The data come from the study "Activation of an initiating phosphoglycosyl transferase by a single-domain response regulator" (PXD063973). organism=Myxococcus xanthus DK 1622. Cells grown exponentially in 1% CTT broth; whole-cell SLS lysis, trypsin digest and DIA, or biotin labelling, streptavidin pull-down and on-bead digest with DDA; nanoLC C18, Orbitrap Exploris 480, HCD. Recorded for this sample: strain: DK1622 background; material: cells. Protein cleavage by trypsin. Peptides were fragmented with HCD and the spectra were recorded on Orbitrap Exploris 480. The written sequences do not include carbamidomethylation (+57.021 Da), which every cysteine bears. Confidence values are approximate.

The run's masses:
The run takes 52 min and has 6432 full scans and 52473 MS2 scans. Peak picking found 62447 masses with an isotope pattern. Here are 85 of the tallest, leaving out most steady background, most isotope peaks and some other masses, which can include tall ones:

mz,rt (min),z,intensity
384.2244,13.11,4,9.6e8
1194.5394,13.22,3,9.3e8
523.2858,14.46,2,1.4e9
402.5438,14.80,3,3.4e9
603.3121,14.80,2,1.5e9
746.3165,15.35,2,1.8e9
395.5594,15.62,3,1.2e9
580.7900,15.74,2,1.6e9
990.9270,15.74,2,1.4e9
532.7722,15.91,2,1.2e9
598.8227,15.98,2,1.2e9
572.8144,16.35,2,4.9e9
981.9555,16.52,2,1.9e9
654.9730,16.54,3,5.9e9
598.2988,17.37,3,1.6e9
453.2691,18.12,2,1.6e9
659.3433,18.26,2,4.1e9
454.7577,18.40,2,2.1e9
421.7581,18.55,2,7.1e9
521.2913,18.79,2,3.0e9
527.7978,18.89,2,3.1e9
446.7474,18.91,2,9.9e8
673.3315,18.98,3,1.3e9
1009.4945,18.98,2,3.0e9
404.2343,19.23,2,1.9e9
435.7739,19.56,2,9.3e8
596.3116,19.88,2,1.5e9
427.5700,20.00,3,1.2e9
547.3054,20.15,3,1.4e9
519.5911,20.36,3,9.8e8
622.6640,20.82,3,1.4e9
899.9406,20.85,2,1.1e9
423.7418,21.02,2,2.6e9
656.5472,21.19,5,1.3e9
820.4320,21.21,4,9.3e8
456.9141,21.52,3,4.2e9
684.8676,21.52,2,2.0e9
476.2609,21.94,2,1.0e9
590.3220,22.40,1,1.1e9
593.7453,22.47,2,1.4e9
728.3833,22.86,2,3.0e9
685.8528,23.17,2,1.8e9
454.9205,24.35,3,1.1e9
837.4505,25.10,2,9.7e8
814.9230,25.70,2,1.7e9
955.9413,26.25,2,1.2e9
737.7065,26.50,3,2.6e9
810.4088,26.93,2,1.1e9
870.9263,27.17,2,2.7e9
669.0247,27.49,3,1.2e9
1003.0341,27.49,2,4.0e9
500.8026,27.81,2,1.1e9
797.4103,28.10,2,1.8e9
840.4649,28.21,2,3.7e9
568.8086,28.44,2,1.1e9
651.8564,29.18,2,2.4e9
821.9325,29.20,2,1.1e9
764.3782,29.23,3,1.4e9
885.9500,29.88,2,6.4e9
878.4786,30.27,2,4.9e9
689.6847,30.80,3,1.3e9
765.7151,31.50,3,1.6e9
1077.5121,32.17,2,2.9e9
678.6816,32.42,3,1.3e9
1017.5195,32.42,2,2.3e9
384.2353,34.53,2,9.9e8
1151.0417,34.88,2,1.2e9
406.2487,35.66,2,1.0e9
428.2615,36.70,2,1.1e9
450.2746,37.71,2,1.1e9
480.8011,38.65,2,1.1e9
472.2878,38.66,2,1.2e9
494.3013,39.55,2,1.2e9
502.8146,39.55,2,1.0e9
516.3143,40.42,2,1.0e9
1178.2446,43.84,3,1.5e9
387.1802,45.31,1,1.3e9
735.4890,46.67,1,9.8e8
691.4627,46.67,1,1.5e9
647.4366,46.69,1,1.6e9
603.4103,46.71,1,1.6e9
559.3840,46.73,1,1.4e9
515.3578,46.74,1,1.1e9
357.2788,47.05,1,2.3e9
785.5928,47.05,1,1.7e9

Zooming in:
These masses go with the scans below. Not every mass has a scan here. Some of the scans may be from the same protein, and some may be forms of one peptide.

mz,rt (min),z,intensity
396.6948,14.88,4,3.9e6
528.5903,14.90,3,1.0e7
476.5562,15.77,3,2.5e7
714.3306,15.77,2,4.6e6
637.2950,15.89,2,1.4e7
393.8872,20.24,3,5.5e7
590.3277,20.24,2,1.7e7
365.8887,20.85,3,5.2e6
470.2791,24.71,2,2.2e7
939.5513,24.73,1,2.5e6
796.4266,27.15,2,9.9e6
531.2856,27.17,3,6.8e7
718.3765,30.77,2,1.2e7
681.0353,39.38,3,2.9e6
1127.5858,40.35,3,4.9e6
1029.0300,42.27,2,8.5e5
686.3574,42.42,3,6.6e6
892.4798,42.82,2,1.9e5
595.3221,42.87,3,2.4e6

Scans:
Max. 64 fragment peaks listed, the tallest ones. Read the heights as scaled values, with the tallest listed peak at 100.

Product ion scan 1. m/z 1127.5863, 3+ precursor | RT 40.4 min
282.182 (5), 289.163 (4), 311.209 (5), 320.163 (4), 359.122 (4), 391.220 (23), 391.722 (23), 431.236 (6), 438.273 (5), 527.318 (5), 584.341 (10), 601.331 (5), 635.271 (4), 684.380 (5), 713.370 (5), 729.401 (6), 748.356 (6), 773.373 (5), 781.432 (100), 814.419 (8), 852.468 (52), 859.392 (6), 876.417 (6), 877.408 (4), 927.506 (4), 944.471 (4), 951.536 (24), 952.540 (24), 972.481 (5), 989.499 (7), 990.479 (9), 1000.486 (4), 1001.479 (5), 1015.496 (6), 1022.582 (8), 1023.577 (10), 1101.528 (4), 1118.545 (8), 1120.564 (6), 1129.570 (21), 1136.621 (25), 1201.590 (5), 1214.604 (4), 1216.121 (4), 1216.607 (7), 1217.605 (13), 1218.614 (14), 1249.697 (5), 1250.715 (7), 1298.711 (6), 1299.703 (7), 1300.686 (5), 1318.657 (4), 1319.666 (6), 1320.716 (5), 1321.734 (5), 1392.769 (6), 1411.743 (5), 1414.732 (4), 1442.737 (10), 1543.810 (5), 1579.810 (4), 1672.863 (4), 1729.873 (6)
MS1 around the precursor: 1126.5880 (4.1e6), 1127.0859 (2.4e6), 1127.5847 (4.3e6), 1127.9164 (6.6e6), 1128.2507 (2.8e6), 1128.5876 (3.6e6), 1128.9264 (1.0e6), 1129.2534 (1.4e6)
Interpreted peaks: 289.16 y3, 431.24 y5, 684.38 y8, 781.43 y9, 391.22 y9++, 852.47 y10, 951.54 y11, 1022.58 y12, 1136.62 y13, 1249.70 y14, 635.27 b5, 748.36 b6, 876.42 b8, 989.50 b9, 1118.55 b10, 1217.61 b11, 1318.66 b12, 1543.81 y32-H2O++, 859.39 b8-NH3, 972.48 b9-NH3, 1101.53 b10-NH3, 1414.73 b13-NH3, 359.12 int. DEN, 952.54 y11 M+1, 1023.58 y12 M+1, 1218.61 b11 M+1, 1319.67 b12 M+1
Sequences that fit:
- YLDENLGALEVTLTDQDVAAINAVAPPGVAAGGR: 99%
Source protein: Oxidoreductase, aldo/keto reductase family (MXAN_0303, Q1DFJ0)

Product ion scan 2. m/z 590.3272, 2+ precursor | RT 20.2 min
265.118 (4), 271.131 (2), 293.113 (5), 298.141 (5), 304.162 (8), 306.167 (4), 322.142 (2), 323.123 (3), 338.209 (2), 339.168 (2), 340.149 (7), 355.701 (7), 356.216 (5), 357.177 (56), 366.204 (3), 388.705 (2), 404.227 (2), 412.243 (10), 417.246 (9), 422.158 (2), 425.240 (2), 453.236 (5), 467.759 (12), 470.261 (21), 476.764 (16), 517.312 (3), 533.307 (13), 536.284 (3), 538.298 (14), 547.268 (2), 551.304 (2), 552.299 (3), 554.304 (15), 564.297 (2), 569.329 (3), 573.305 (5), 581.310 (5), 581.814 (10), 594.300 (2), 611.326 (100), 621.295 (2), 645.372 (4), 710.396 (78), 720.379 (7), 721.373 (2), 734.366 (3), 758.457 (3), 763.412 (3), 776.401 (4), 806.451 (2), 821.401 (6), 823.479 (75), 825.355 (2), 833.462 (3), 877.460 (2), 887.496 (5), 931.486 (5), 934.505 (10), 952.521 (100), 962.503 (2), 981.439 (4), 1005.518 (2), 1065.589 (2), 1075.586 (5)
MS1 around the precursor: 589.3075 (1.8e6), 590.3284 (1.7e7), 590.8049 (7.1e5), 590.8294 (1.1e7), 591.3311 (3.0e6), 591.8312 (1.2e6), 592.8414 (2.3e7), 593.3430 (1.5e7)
Interpreted peaks: 304.16 y2, 417.25 y3, 554.30 y4, 611.33 y5, 306.17 y5++, 710.40 y6, 355.70 y6++, 823.48 y7, 412.24 y7++, 952.52 y8, 476.76 y8++, 533.31 y9++, 357.18 b3, 470.26 b4, 569.33 b5, 763.41 b7, 594.30 y5-NH3, 806.45 y7-NH3, 934.51 y8-H2O, 467.76 y8-H2O++, 339.17 b3-H2O, 340.15 b3-NH3, 453.24 b4-NH3, 552.30 b5-NH3, 581.81 parent-NH3++, 338.21 int. LEL-H2O, 356.22 int. LEL
Sequences that fit:
- NLELVGHIER: 99%
Source protein: Oxidoreductase, aldo/keto reductase family (MXAN_0303, Q1DFJ0)

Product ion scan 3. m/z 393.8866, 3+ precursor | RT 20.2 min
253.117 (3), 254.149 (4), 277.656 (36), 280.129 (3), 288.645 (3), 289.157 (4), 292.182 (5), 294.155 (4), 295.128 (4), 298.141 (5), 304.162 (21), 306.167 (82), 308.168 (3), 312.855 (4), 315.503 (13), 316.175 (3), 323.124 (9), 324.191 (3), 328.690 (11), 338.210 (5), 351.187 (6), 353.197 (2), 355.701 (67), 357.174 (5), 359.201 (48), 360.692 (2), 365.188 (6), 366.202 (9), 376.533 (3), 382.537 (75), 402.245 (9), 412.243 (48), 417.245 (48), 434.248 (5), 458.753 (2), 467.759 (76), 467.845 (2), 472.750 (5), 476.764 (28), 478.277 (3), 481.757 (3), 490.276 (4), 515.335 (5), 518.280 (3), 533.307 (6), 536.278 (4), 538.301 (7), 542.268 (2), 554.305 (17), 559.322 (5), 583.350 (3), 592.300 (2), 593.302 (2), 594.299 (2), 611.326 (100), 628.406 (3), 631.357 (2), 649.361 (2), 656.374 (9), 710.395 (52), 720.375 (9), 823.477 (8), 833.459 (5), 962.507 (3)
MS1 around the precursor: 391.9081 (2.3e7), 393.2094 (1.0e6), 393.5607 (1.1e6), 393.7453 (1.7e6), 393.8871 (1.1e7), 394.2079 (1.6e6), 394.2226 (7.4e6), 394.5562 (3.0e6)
Same neutral mass as scan 2, at another charge and at about the same time. Shared peaks include that scan's y5, y5++, y6, y6++, y7, y7++, y8++ and y9++.
Interpreted peaks: 304.16 y2, 417.25 y3, 554.31 y4, 277.66 y4++, 611.33 y5, 306.17 y5++, 710.40 y6, 355.70 y6++, 823.48 y7, 412.24 y7++, 476.76 y8++, 533.31 y9++, 357.17 b3, 594.30 y5-NH3, 467.76 y8-H2O++, 294.16 int. VGH
Sequences that fit:
- NLELVGHIER: 99%
Source protein: Oxidoreductase, aldo/keto reductase family (MXAN_0303, Q1DFJ0)

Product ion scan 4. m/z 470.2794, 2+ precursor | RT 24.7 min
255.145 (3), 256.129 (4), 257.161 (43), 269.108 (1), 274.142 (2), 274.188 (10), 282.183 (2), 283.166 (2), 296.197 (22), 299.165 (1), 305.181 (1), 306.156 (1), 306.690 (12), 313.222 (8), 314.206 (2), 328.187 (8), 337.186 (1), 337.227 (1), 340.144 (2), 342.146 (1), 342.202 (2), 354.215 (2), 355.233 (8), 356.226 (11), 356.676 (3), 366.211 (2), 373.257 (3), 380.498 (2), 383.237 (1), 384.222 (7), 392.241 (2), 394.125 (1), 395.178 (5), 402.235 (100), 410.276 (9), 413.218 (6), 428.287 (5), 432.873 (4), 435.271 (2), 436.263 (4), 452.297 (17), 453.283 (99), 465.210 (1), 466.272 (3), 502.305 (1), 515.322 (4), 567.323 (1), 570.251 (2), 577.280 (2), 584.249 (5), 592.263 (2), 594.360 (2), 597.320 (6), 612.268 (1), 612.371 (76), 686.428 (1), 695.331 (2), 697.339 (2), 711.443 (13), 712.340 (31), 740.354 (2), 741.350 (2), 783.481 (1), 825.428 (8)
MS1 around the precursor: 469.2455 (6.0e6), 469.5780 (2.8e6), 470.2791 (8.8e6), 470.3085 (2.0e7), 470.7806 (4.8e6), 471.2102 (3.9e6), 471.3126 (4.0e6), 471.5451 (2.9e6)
Interpreted peaks: 305.18 y3, 402.24 y4, 515.32 y5, 612.37 y6, 306.69 y6++, 711.44 y7, 356.23 y7++, 328.19 b3, 384.22 y4-H2O, 594.36 y6-H2O, 256.13 int. PGT
Sequences that fit:
- DLVPIPGTK: 99%
Source protein: Oxidoreductase, aldo/keto reductase family (MXAN_0303, Q1DFJ0)

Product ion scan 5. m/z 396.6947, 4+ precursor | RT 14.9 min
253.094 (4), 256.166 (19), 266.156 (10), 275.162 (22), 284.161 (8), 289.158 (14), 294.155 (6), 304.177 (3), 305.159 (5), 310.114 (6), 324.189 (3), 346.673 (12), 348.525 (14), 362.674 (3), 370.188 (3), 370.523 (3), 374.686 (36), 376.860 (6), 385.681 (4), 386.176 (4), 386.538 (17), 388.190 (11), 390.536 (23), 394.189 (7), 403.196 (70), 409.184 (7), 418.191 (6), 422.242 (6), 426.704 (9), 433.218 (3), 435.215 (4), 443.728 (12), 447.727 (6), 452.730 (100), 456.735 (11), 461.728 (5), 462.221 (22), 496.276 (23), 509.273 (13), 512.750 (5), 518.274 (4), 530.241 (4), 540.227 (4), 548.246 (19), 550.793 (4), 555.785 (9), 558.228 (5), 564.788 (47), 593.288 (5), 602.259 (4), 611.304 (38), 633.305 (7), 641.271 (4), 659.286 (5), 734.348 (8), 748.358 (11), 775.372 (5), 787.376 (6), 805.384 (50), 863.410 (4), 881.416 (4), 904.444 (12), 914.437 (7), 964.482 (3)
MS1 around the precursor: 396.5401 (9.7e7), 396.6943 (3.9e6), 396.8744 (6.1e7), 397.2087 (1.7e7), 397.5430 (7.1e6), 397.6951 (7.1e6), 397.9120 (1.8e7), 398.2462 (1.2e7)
Interpreted peaks: 305.16 y4++, 362.67 y5++, 426.70 y6++, 462.22 y7++, 304.18 b2, 433.22 b3, 548.25 b4, 418.19 y6-NH3++, 530.24 b4-H2O
Sequences that fit:
- RFEDLAQDDYRR: 90%
Source protein: Oxidoreductase, aldo/keto reductase family (MXAN_0303, Q1DFJ0)

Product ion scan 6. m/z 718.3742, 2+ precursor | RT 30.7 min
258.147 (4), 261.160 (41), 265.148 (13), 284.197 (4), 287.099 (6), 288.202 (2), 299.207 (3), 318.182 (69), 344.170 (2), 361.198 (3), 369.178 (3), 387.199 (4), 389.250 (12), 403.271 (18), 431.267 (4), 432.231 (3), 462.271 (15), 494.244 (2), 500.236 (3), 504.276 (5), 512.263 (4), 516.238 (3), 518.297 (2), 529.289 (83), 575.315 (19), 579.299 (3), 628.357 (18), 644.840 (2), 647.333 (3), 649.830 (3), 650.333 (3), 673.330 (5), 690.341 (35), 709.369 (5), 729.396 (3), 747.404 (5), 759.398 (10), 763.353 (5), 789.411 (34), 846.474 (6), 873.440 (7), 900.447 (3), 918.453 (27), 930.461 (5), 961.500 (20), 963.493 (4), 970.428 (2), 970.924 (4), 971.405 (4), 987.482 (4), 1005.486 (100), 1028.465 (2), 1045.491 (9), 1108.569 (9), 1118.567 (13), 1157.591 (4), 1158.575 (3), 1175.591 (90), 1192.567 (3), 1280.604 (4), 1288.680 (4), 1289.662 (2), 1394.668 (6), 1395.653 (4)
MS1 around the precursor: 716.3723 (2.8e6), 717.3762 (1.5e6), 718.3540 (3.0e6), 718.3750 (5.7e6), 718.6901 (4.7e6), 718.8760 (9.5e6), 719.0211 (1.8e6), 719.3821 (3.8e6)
Interpreted peaks: 288.20 y2, 389.25 y3, 504.28 y4, 575.32 y5, 690.34 y6, 789.41 y7, 918.45 y8, 1005.49 y9, 1118.57 y10, 1175.59 y11, 1288.68 y12, 644.84 y12++, 261.16 b2, 318.18 b3, 431.27 b4, 518.30 b5, 900.45 y8-H2O, 987.48 y9-H2O, 494.24 y9-H2O++, 579.30 y11-H2O++, 403.27 a4, 709.37 parent-H2O++, 258.15 int. GLS, 284.20 int. LGL
Sequences that fit:
- FLGLSEVDADTLR: 99%
Source protein: Oxidoreductase, aldo/keto reductase family (MXAN_0303, Q1DFJ0)

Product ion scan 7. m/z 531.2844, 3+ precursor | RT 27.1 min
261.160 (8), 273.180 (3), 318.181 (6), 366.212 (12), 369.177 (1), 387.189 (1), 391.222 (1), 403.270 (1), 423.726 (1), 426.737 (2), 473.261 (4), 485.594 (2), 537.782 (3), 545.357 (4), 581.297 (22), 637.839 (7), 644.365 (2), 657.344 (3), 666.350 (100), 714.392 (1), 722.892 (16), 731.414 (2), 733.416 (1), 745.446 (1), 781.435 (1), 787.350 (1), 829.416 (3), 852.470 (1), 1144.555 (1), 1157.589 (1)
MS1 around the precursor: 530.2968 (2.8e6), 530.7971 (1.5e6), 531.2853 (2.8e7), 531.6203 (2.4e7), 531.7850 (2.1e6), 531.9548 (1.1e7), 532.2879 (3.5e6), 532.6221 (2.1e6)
Relative to scan 6, the neutral mass is about 156.10 Da heavier. Shared peaks include that scan's b2 and b3. Shifted by that mass, divided by the ion's charge: that scan's y3 to 545.36 (y4 here), y5 to 731.41 (y6 here), y12++ to 722.89 (y13++ here).
Interpreted peaks: 545.36 y4, 273.18 y4++, 731.41 y6, 366.21 y6++, 423.73 y7++, 473.26 y8++, 537.78 y9++, 581.30 y10++, 637.84 y11++, 666.35 y12++, 722.89 y13++, 261.16 b2, 318.18 b3, 714.39 y6-NH3, 829.42 y7-NH3, 1144.56 y10-NH3, 657.34 y12-H2O++, 387.19 int. GLSE
Sequences that fit:
- FLGLSEVDADTLRR: 99%
Source protein: Oxidoreductase, aldo/keto reductase family (MXAN_0303, Q1DFJ0)

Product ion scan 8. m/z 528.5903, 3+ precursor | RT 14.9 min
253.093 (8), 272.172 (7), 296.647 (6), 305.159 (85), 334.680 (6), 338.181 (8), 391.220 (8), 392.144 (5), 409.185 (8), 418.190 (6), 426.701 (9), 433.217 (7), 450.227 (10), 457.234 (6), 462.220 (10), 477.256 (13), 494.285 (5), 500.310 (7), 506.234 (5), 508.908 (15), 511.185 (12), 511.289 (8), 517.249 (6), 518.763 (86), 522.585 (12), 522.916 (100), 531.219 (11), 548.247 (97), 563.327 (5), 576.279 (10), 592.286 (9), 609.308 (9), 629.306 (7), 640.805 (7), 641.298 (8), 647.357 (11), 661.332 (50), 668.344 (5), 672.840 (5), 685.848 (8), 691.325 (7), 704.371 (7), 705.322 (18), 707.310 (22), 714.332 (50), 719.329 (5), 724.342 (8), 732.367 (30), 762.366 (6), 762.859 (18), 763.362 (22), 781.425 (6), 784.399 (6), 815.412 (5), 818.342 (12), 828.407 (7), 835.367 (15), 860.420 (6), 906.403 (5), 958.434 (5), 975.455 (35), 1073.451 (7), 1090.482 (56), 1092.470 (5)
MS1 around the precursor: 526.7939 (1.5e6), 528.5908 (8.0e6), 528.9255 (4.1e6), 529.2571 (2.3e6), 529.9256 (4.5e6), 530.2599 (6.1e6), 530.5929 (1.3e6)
The same neutral mass as scan 5, at another charge and at about the same time. The peaks in common include that scan's b3, b4, y4++, y6++ and y7++.
Interpreted peaks: 494.29 y3, 609.31 y4, 305.16 y4++, 724.34 y5, 426.70 y6++, 462.22 y7++, 518.76 y8++, 576.28 y9++, 640.81 y10++, 714.33 y11++, 433.22 b3, 548.25 b4, 661.33 b5, 732.37 b6, 860.42 b7, 975.46 b8, 1090.48 b9, 705.32 b11++, 477.26 y3-NH3, 592.29 y4-NH3, 296.65 y4-NH3++, 707.31 y5-NH3, 835.37 y6-NH3, 418.19 y6-NH3++, 906.40 y7-NH3, 531.22 b4-NH3, 958.43 b8-NH3, 1073.45 b9-NH3, 704.37 a6, 522.59 parent-H2O+++, 522.92 parent-NH3+++, 392.14 int. FED
Sequences that fit:
- RFEDLAQDDYRR: 99%
Source protein: Oxidoreductase, aldo/keto reductase family (MXAN_0303, Q1DFJ0)

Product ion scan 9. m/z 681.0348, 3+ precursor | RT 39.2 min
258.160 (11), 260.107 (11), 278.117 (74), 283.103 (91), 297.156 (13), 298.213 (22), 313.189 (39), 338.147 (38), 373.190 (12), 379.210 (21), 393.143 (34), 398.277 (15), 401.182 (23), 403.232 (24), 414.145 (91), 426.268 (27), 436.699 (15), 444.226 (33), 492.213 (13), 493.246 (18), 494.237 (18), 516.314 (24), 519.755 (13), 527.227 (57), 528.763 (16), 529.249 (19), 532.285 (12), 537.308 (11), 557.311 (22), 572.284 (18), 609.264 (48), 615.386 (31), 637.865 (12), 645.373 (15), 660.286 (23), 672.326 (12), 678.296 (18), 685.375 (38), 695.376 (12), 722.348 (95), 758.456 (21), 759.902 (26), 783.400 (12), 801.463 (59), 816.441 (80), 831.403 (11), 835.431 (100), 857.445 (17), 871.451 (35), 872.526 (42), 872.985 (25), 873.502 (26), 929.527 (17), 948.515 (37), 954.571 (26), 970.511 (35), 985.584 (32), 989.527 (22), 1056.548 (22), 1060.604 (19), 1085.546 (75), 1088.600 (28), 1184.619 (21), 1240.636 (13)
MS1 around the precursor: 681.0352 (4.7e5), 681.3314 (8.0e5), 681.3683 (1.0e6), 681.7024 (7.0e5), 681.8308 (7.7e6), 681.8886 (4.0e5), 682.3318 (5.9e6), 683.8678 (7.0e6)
Interpreted peaks: 403.23 y4, 516.31 y5, 615.39 y6, 801.46 y7, 985.58 y9, 436.70 b8++, 493.25 b9++, 528.76 b10++, 1240.64 b12, 297.16 b3-H2O, 519.76 b10-H2O++
Sequences that fit:
- EKGCTPAQLALAWVLAQGK: 90%
Source protein: Oxidoreductase, aldo/keto reductase family (MXAN_0303, Q1DFJ0)
Looks chimeric with: IGAALMQWVDVC, charge 2, m/z 681.83; its peaks: 278.12 y2, 313.19 b4, 393.14 y3, 426.27 b5, 492.21 y4, 557.31 b6, 678.30 y5, 685.38 b7, 871.45 b8, 1085.55 b10, 1184.62 b11

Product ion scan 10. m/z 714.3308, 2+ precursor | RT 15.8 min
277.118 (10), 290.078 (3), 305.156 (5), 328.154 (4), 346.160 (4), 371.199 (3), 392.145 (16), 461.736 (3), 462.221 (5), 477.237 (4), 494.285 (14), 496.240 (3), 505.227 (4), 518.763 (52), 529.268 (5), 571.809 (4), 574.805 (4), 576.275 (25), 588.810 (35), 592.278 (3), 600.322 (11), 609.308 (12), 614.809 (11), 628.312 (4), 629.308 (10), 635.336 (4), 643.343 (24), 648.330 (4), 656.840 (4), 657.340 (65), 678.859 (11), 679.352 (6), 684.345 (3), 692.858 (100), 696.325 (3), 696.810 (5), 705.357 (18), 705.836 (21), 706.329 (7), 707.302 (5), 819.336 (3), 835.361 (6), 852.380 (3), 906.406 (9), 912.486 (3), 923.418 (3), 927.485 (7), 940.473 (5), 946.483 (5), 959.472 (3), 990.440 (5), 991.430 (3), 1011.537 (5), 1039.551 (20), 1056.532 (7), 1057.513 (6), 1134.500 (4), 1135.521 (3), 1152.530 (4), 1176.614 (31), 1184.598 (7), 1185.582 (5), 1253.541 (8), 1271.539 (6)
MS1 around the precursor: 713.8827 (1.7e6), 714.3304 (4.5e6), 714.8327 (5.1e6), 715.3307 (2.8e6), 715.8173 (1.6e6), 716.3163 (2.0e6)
Compared with scan 8, the neutral mass is about 156.10 Da lighter. The peaks in common include scan 8's y3, y4, y7++ and y8++. Moved by the same mass: scan 8's b3 to 277.12 (b2 here), b4 to 392.15 (b3 here), b5 to 505.23 (b4 here), b6 to 576.28 (b5 here), b8 to 819.34 (b7 here).
Interpreted peaks: 494.29 y3, 609.31 y4, 852.38 y6, 923.42 y7, 462.22 y7++, 518.76 y8++, 277.12 b2, 392.15 b3, 505.23 b4, 576.28 b5, 819.34 b7, 1253.54 b10, 592.28 y4-NH3, 706.33 y5-H2O, 707.30 y5-NH3, 835.36 y6-NH3, 906.41 y7-NH3, 1134.50 y9-NH3, 477.24 a4
Sequences that fit:
- FEDLAQDDYRR: 99%
Source protein: Oxidoreductase, aldo/keto reductase family (MXAN_0303, Q1DFJ0)

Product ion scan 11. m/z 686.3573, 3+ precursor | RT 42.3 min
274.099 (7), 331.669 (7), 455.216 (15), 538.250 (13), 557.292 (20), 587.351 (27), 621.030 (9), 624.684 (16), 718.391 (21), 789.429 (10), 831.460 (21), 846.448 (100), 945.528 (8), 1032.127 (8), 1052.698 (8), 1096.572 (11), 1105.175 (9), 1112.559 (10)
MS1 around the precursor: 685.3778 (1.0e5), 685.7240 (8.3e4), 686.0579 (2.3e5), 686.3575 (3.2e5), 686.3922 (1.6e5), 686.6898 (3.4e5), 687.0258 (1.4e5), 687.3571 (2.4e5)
Interpreted peaks: 587.35 y5, 718.39 y6, 789.43 y7, 846.45 y8, 557.29 b5, 455.22 int. PIED
Sequences that fit:
- LDVQTPIEDTVGAMAELVR: 90%
Source protein: Oxidoreductase, aldo/keto reductase family (MXAN_0303, Q1DFJ0)

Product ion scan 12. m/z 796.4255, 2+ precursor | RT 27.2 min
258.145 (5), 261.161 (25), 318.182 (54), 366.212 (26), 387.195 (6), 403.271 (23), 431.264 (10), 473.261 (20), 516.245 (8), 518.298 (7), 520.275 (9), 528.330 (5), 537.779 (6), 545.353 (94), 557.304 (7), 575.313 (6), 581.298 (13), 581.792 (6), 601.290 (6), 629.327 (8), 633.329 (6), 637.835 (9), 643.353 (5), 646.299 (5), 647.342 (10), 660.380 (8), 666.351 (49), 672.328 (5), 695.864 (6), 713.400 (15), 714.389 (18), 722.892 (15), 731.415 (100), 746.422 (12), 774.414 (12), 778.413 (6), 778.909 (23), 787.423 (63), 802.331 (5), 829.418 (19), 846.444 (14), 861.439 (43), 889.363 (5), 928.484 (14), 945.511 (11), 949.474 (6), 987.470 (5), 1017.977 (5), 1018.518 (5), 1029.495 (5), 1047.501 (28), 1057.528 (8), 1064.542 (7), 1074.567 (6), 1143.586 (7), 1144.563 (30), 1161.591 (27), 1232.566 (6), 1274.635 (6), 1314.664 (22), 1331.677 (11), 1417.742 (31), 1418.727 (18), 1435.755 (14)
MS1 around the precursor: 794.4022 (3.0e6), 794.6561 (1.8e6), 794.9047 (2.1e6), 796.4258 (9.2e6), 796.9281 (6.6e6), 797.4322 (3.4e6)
The same neutral mass as scan 7, in a different charge state and at about the same time. Shared peaks include scan 7's y4, y6, y8++, y9++, y10++, y11++, y12++ and y13++.
Interpreted peaks: 545.35 y4, 660.38 y5, 731.42 y6, 846.44 y7, 945.51 y8, 473.26 y8++, 1074.57 y9, 537.78 y9++, 1161.59 y10, 581.30 y10++, 637.84 y11++, 1331.68 y12, 666.35 y12++, 722.89 y13++, 261.16 b2, 318.18 b3, 431.26 b4, 518.30 b5, 647.34 b6, 861.44 b8, 1047.50 b10, 1417.74 b13, 528.33 y4-NH3, 643.35 y5-NH3, 713.40 y6-H2O, 714.39 y6-NH3, 829.42 y7-NH3, 928.48 y8-NH3, 1057.53 y9-NH3, 1143.59 y10-H2O, 1144.56 y10-NH3, 1314.66 y12-NH3, 629.33 b6-H2O, 1029.50 b10-H2O, 403.27 a4, 787.42 parent-H2O++, 258.15 int. GLS
Sequences that fit:
- FLGLSEVDADTLRR: 99%
Source protein: Oxidoreductase, aldo/keto reductase family (MXAN_0303, Q1DFJ0)

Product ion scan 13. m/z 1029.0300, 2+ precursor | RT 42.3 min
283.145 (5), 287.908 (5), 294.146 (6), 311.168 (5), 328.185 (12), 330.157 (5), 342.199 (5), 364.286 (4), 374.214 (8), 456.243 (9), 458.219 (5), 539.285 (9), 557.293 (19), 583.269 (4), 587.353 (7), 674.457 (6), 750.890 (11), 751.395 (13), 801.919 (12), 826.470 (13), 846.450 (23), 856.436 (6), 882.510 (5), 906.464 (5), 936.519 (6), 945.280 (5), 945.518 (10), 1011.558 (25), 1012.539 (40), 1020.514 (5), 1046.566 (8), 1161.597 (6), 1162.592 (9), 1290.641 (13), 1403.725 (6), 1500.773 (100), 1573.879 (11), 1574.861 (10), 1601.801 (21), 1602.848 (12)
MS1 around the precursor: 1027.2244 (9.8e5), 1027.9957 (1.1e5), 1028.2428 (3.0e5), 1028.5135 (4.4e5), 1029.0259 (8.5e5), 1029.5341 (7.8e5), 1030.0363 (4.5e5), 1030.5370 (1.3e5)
Same neutral mass as scan 11, at another charge and at about the same time. Shared peaks include that scan's b5, y5 and y8.
Interpreted peaks: 587.35 y5, 846.45 y8, 945.52 y9, 1046.57 y10, 1161.60 y11, 1290.64 y12, 1403.73 y13, 1500.77 y14, 750.89 y14++, 1601.80 y15, 328.19 b3, 456.24 b4, 557.29 b5, 856.44 y16-H2O++, 906.46 y17-NH3++, 539.29 b5-H2O, 1020.51 parent-NH3++, 342.20 int. ELV, 751.40 y14++ M+1, 1162.59 y11 M+1
Sequences that fit:
- LDVQTPIEDTVGAMAELVR: 99%
Source protein: Oxidoreductase, aldo/keto reductase family (MXAN_0303, Q1DFJ0)

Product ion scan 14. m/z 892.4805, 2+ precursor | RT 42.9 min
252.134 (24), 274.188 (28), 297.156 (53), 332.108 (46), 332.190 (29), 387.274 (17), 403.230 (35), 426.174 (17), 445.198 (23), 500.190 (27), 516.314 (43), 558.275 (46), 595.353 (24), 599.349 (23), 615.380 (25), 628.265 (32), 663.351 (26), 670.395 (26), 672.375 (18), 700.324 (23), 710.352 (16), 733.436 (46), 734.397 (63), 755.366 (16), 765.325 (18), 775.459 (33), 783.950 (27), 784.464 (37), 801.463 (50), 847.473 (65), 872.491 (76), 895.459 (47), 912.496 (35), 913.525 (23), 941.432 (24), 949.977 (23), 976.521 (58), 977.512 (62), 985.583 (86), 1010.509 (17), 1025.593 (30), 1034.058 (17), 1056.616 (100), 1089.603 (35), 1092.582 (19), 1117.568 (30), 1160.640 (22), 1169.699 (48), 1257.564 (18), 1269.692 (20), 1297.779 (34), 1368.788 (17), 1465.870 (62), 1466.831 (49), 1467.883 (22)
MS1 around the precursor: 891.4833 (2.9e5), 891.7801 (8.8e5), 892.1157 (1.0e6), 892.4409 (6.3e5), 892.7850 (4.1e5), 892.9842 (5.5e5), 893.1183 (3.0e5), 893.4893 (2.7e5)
Relative to scan 9, this peptide measures about 257.14 Da lighter. Shared peaks include that scan's y4, y5, y6, y7 and y9.
Interpreted peaks: 332.19 y3, 403.23 y4, 516.31 y5, 615.38 y6, 801.46 y7, 872.49 y8, 985.58 y9, 1056.62 y10, 1169.70 y11, 1297.78 y12, 1368.79 y13, 1465.87 y14, 733.44 y14++, 783.95 y15++, 297.16 int. PAQ
Sequences that fit:
- GCTPAQLALAWVLAQGK: 99%
Source protein: Oxidoreductase, aldo/keto reductase family (MXAN_0303, Q1DFJ0)
Looks chimeric with: TDDLLLSQPDTGEQALEIAEM(+15.99)LVR, charge 3, m/z 891.78; its peaks: 274.19 y2, 332.11 b3, 387.27 y3, 558.28 b5, 663.35 y5, 847.47 y7, 1160.64 y10

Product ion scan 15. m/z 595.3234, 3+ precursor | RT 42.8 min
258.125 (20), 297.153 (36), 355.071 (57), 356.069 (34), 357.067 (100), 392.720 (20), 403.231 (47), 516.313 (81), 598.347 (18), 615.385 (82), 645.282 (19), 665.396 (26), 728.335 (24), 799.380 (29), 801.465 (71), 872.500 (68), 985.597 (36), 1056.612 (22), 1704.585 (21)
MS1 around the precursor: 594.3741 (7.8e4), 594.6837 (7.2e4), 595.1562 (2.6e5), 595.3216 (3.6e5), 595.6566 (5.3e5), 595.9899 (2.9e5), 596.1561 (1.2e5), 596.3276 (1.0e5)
The same neutral mass as scan 14, in a different charge state and at about the same time. Shared peaks include scan 14's y4, y5, y6, y7, y8, y9 and y10.
Interpreted peaks: 403.23 y4, 516.31 y5, 615.39 y6, 801.47 y7, 872.50 y8, 985.60 y9, 1056.61 y10, 728.34 b7, 799.38 b8, 392.72 y7-NH3++, 258.13 int. AW
Sequences that fit:
- GCTPAQLALAWVLAQGK: 90%
Source protein: Oxidoreductase, aldo/keto reductase family (MXAN_0303, Q1DFJ0)

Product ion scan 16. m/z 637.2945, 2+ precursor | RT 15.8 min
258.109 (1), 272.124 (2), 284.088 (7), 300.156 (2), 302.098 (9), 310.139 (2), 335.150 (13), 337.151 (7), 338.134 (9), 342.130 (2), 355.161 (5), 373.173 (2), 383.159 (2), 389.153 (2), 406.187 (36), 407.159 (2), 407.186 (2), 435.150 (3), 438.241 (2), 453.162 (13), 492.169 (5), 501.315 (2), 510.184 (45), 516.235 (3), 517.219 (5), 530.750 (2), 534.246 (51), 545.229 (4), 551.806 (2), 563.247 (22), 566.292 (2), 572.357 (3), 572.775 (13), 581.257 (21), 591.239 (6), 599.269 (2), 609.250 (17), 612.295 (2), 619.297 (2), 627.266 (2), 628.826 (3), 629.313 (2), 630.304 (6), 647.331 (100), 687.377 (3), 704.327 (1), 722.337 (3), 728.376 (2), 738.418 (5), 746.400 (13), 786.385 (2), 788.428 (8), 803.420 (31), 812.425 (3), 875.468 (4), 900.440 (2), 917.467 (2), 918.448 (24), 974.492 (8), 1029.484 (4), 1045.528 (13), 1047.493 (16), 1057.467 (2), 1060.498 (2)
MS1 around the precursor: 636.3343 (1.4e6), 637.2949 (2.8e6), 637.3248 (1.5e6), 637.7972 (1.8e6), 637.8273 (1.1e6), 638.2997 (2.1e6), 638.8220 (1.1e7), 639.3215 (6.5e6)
Interpreted peaks: 335.15 y2, 406.19 y3, 534.25 y4, 647.33 y5, 746.40 y6, 803.42 y7, 918.45 y8, 1047.49 y9, 572.78 y10++, 627.27 b6, 516.24 y4-H2O, 517.22 y4-NH3, 630.30 y5-NH3, 900.44 y8-H2O, 1029.48 y9-H2O, 338.13 b3-H2O, 453.16 b4-H2O, 510.18 b5-H2O, 609.25 b6-H2O, 722.34 b7-H2O, 599.27 a6, 272.12 int. DGV, 284.09 int. EDG-H2O, 302.10 int. EDG, 342.13 int. PED
Sequences that fit:
- EPEDGVLQACR: 99%
Source protein: Oxidoreductase, aldo/keto reductase family (MXAN_0303, Q1DFJ0)

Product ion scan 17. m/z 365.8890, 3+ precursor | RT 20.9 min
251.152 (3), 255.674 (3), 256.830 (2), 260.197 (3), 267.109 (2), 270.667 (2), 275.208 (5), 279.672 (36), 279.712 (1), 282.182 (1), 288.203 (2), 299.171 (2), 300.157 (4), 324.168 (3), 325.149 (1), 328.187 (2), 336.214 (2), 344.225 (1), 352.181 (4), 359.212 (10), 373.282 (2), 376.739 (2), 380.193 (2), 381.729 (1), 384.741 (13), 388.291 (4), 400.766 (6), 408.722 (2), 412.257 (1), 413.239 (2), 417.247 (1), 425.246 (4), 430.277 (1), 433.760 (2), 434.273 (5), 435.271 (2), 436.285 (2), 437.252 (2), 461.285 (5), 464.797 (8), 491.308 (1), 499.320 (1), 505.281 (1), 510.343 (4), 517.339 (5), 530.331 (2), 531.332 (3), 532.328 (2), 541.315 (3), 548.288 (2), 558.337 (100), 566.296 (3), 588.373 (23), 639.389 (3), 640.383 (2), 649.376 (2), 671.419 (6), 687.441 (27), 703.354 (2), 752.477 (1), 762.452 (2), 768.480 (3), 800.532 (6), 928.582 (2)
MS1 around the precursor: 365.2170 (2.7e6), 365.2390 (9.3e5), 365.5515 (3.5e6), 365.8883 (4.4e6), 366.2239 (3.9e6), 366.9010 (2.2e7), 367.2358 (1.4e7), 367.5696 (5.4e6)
Relative to scan 4, the neutral mass is about 156.10 Da heavier. Recurring here: that scan's b3. Shifted by that mass, divided by the ion's charge: that scan's y3 to 461.29 (y4 here), y4 to 558.34 (y5 here), y5 to 671.42 (y6 here), y6 to 768.48 (y7 here), y6++ to 384.74 (y7++ here).
Interpreted peaks: 461.29 y4, 558.34 y5, 279.67 y5++, 671.42 y6, 336.21 y6++, 768.48 y7, 384.74 y7++, 256.83 y7+++, 434.27 y8++, 328.19 b3, 425.25 b4, 541.32 y5-NH3, 270.67 y5-H2O++
Sequences that fit:
- DLVPIPGTKR: 99%
Source protein: Oxidoreductase, aldo/keto reductase family (MXAN_0303, Q1DFJ0)

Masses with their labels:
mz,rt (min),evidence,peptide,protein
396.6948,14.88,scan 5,RFEDLAQDDYRR,"Oxidoreductase, aldo/keto reductase family (Q1DFJ0)"
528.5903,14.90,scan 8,RFEDLAQDDYRR,"Oxidoreductase, aldo/keto reductase family (Q1DFJ0)"
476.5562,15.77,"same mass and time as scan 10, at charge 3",FEDLAQDDYRR,"Oxidoreductase, aldo/keto reductase family (Q1DFJ0)"
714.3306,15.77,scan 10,FEDLAQDDYRR,"Oxidoreductase, aldo/keto reductase family (Q1DFJ0)"
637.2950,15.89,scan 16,EPEDGVLQACR,"Oxidoreductase, aldo/keto reductase family (Q1DFJ0)"
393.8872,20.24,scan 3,NLELVGHIER,"Oxidoreductase, aldo/keto reductase family (Q1DFJ0)"
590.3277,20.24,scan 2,NLELVGHIER,"Oxidoreductase, aldo/keto reductase family (Q1DFJ0)"
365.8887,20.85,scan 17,DLVPIPGTKR,"Oxidoreductase, aldo/keto reductase family (Q1DFJ0)"
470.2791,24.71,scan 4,DLVPIPGTK,"Oxidoreductase, aldo/keto reductase family (Q1DFJ0)"
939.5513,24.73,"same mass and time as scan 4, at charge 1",DLVPIPGTK,"Oxidoreductase, aldo/keto reductase family (Q1DFJ0)"
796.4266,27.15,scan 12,FLGLSEVDADTLRR,"Oxidoreductase, aldo/keto reductase family (Q1DFJ0)"
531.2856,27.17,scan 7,FLGLSEVDADTLRR,"Oxidoreductase, aldo/keto reductase family (Q1DFJ0)"
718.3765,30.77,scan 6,FLGLSEVDADTLR,"Oxidoreductase, aldo/keto reductase family (Q1DFJ0)"
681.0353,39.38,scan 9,EKGCTPAQLALAWVLAQGK,"Oxidoreductase, aldo/keto reductase family (Q1DFJ0)"
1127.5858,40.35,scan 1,YLDENLGALEVTLTDQDVAAINAVAPPGVAAGGR,"Oxidoreductase, aldo/keto reductase family (Q1DFJ0)"
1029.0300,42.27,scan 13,LDVQTPIEDTVGAMAELVR,"Oxidoreductase, aldo/keto reductase family (Q1DFJ0)"
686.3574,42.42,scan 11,LDVQTPIEDTVGAMAELVR,"Oxidoreductase, aldo/keto reductase family (Q1DFJ0)"
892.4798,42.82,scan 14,GCTPAQLALAWVLAQGK,"Oxidoreductase, aldo/keto reductase family (Q1DFJ0)"
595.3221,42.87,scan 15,GCTPAQLALAWVLAQGK,"Oxidoreductase, aldo/keto reductase family (Q1DFJ0)"

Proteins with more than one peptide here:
- Scans 1, 2, 3, 4, 5, 6, 7, 8, 9, 10, 11, 12, 13, 14, 15, 16 and 17: 12 peptides of Oxidoreductase, aldo/keto reductase family (MXAN_0303, Q1DFJ0). These scans cover residues 127-145, 151-164, 184-194, 217-228, 241-250, 254-282 and 285-318 of its 336 residues.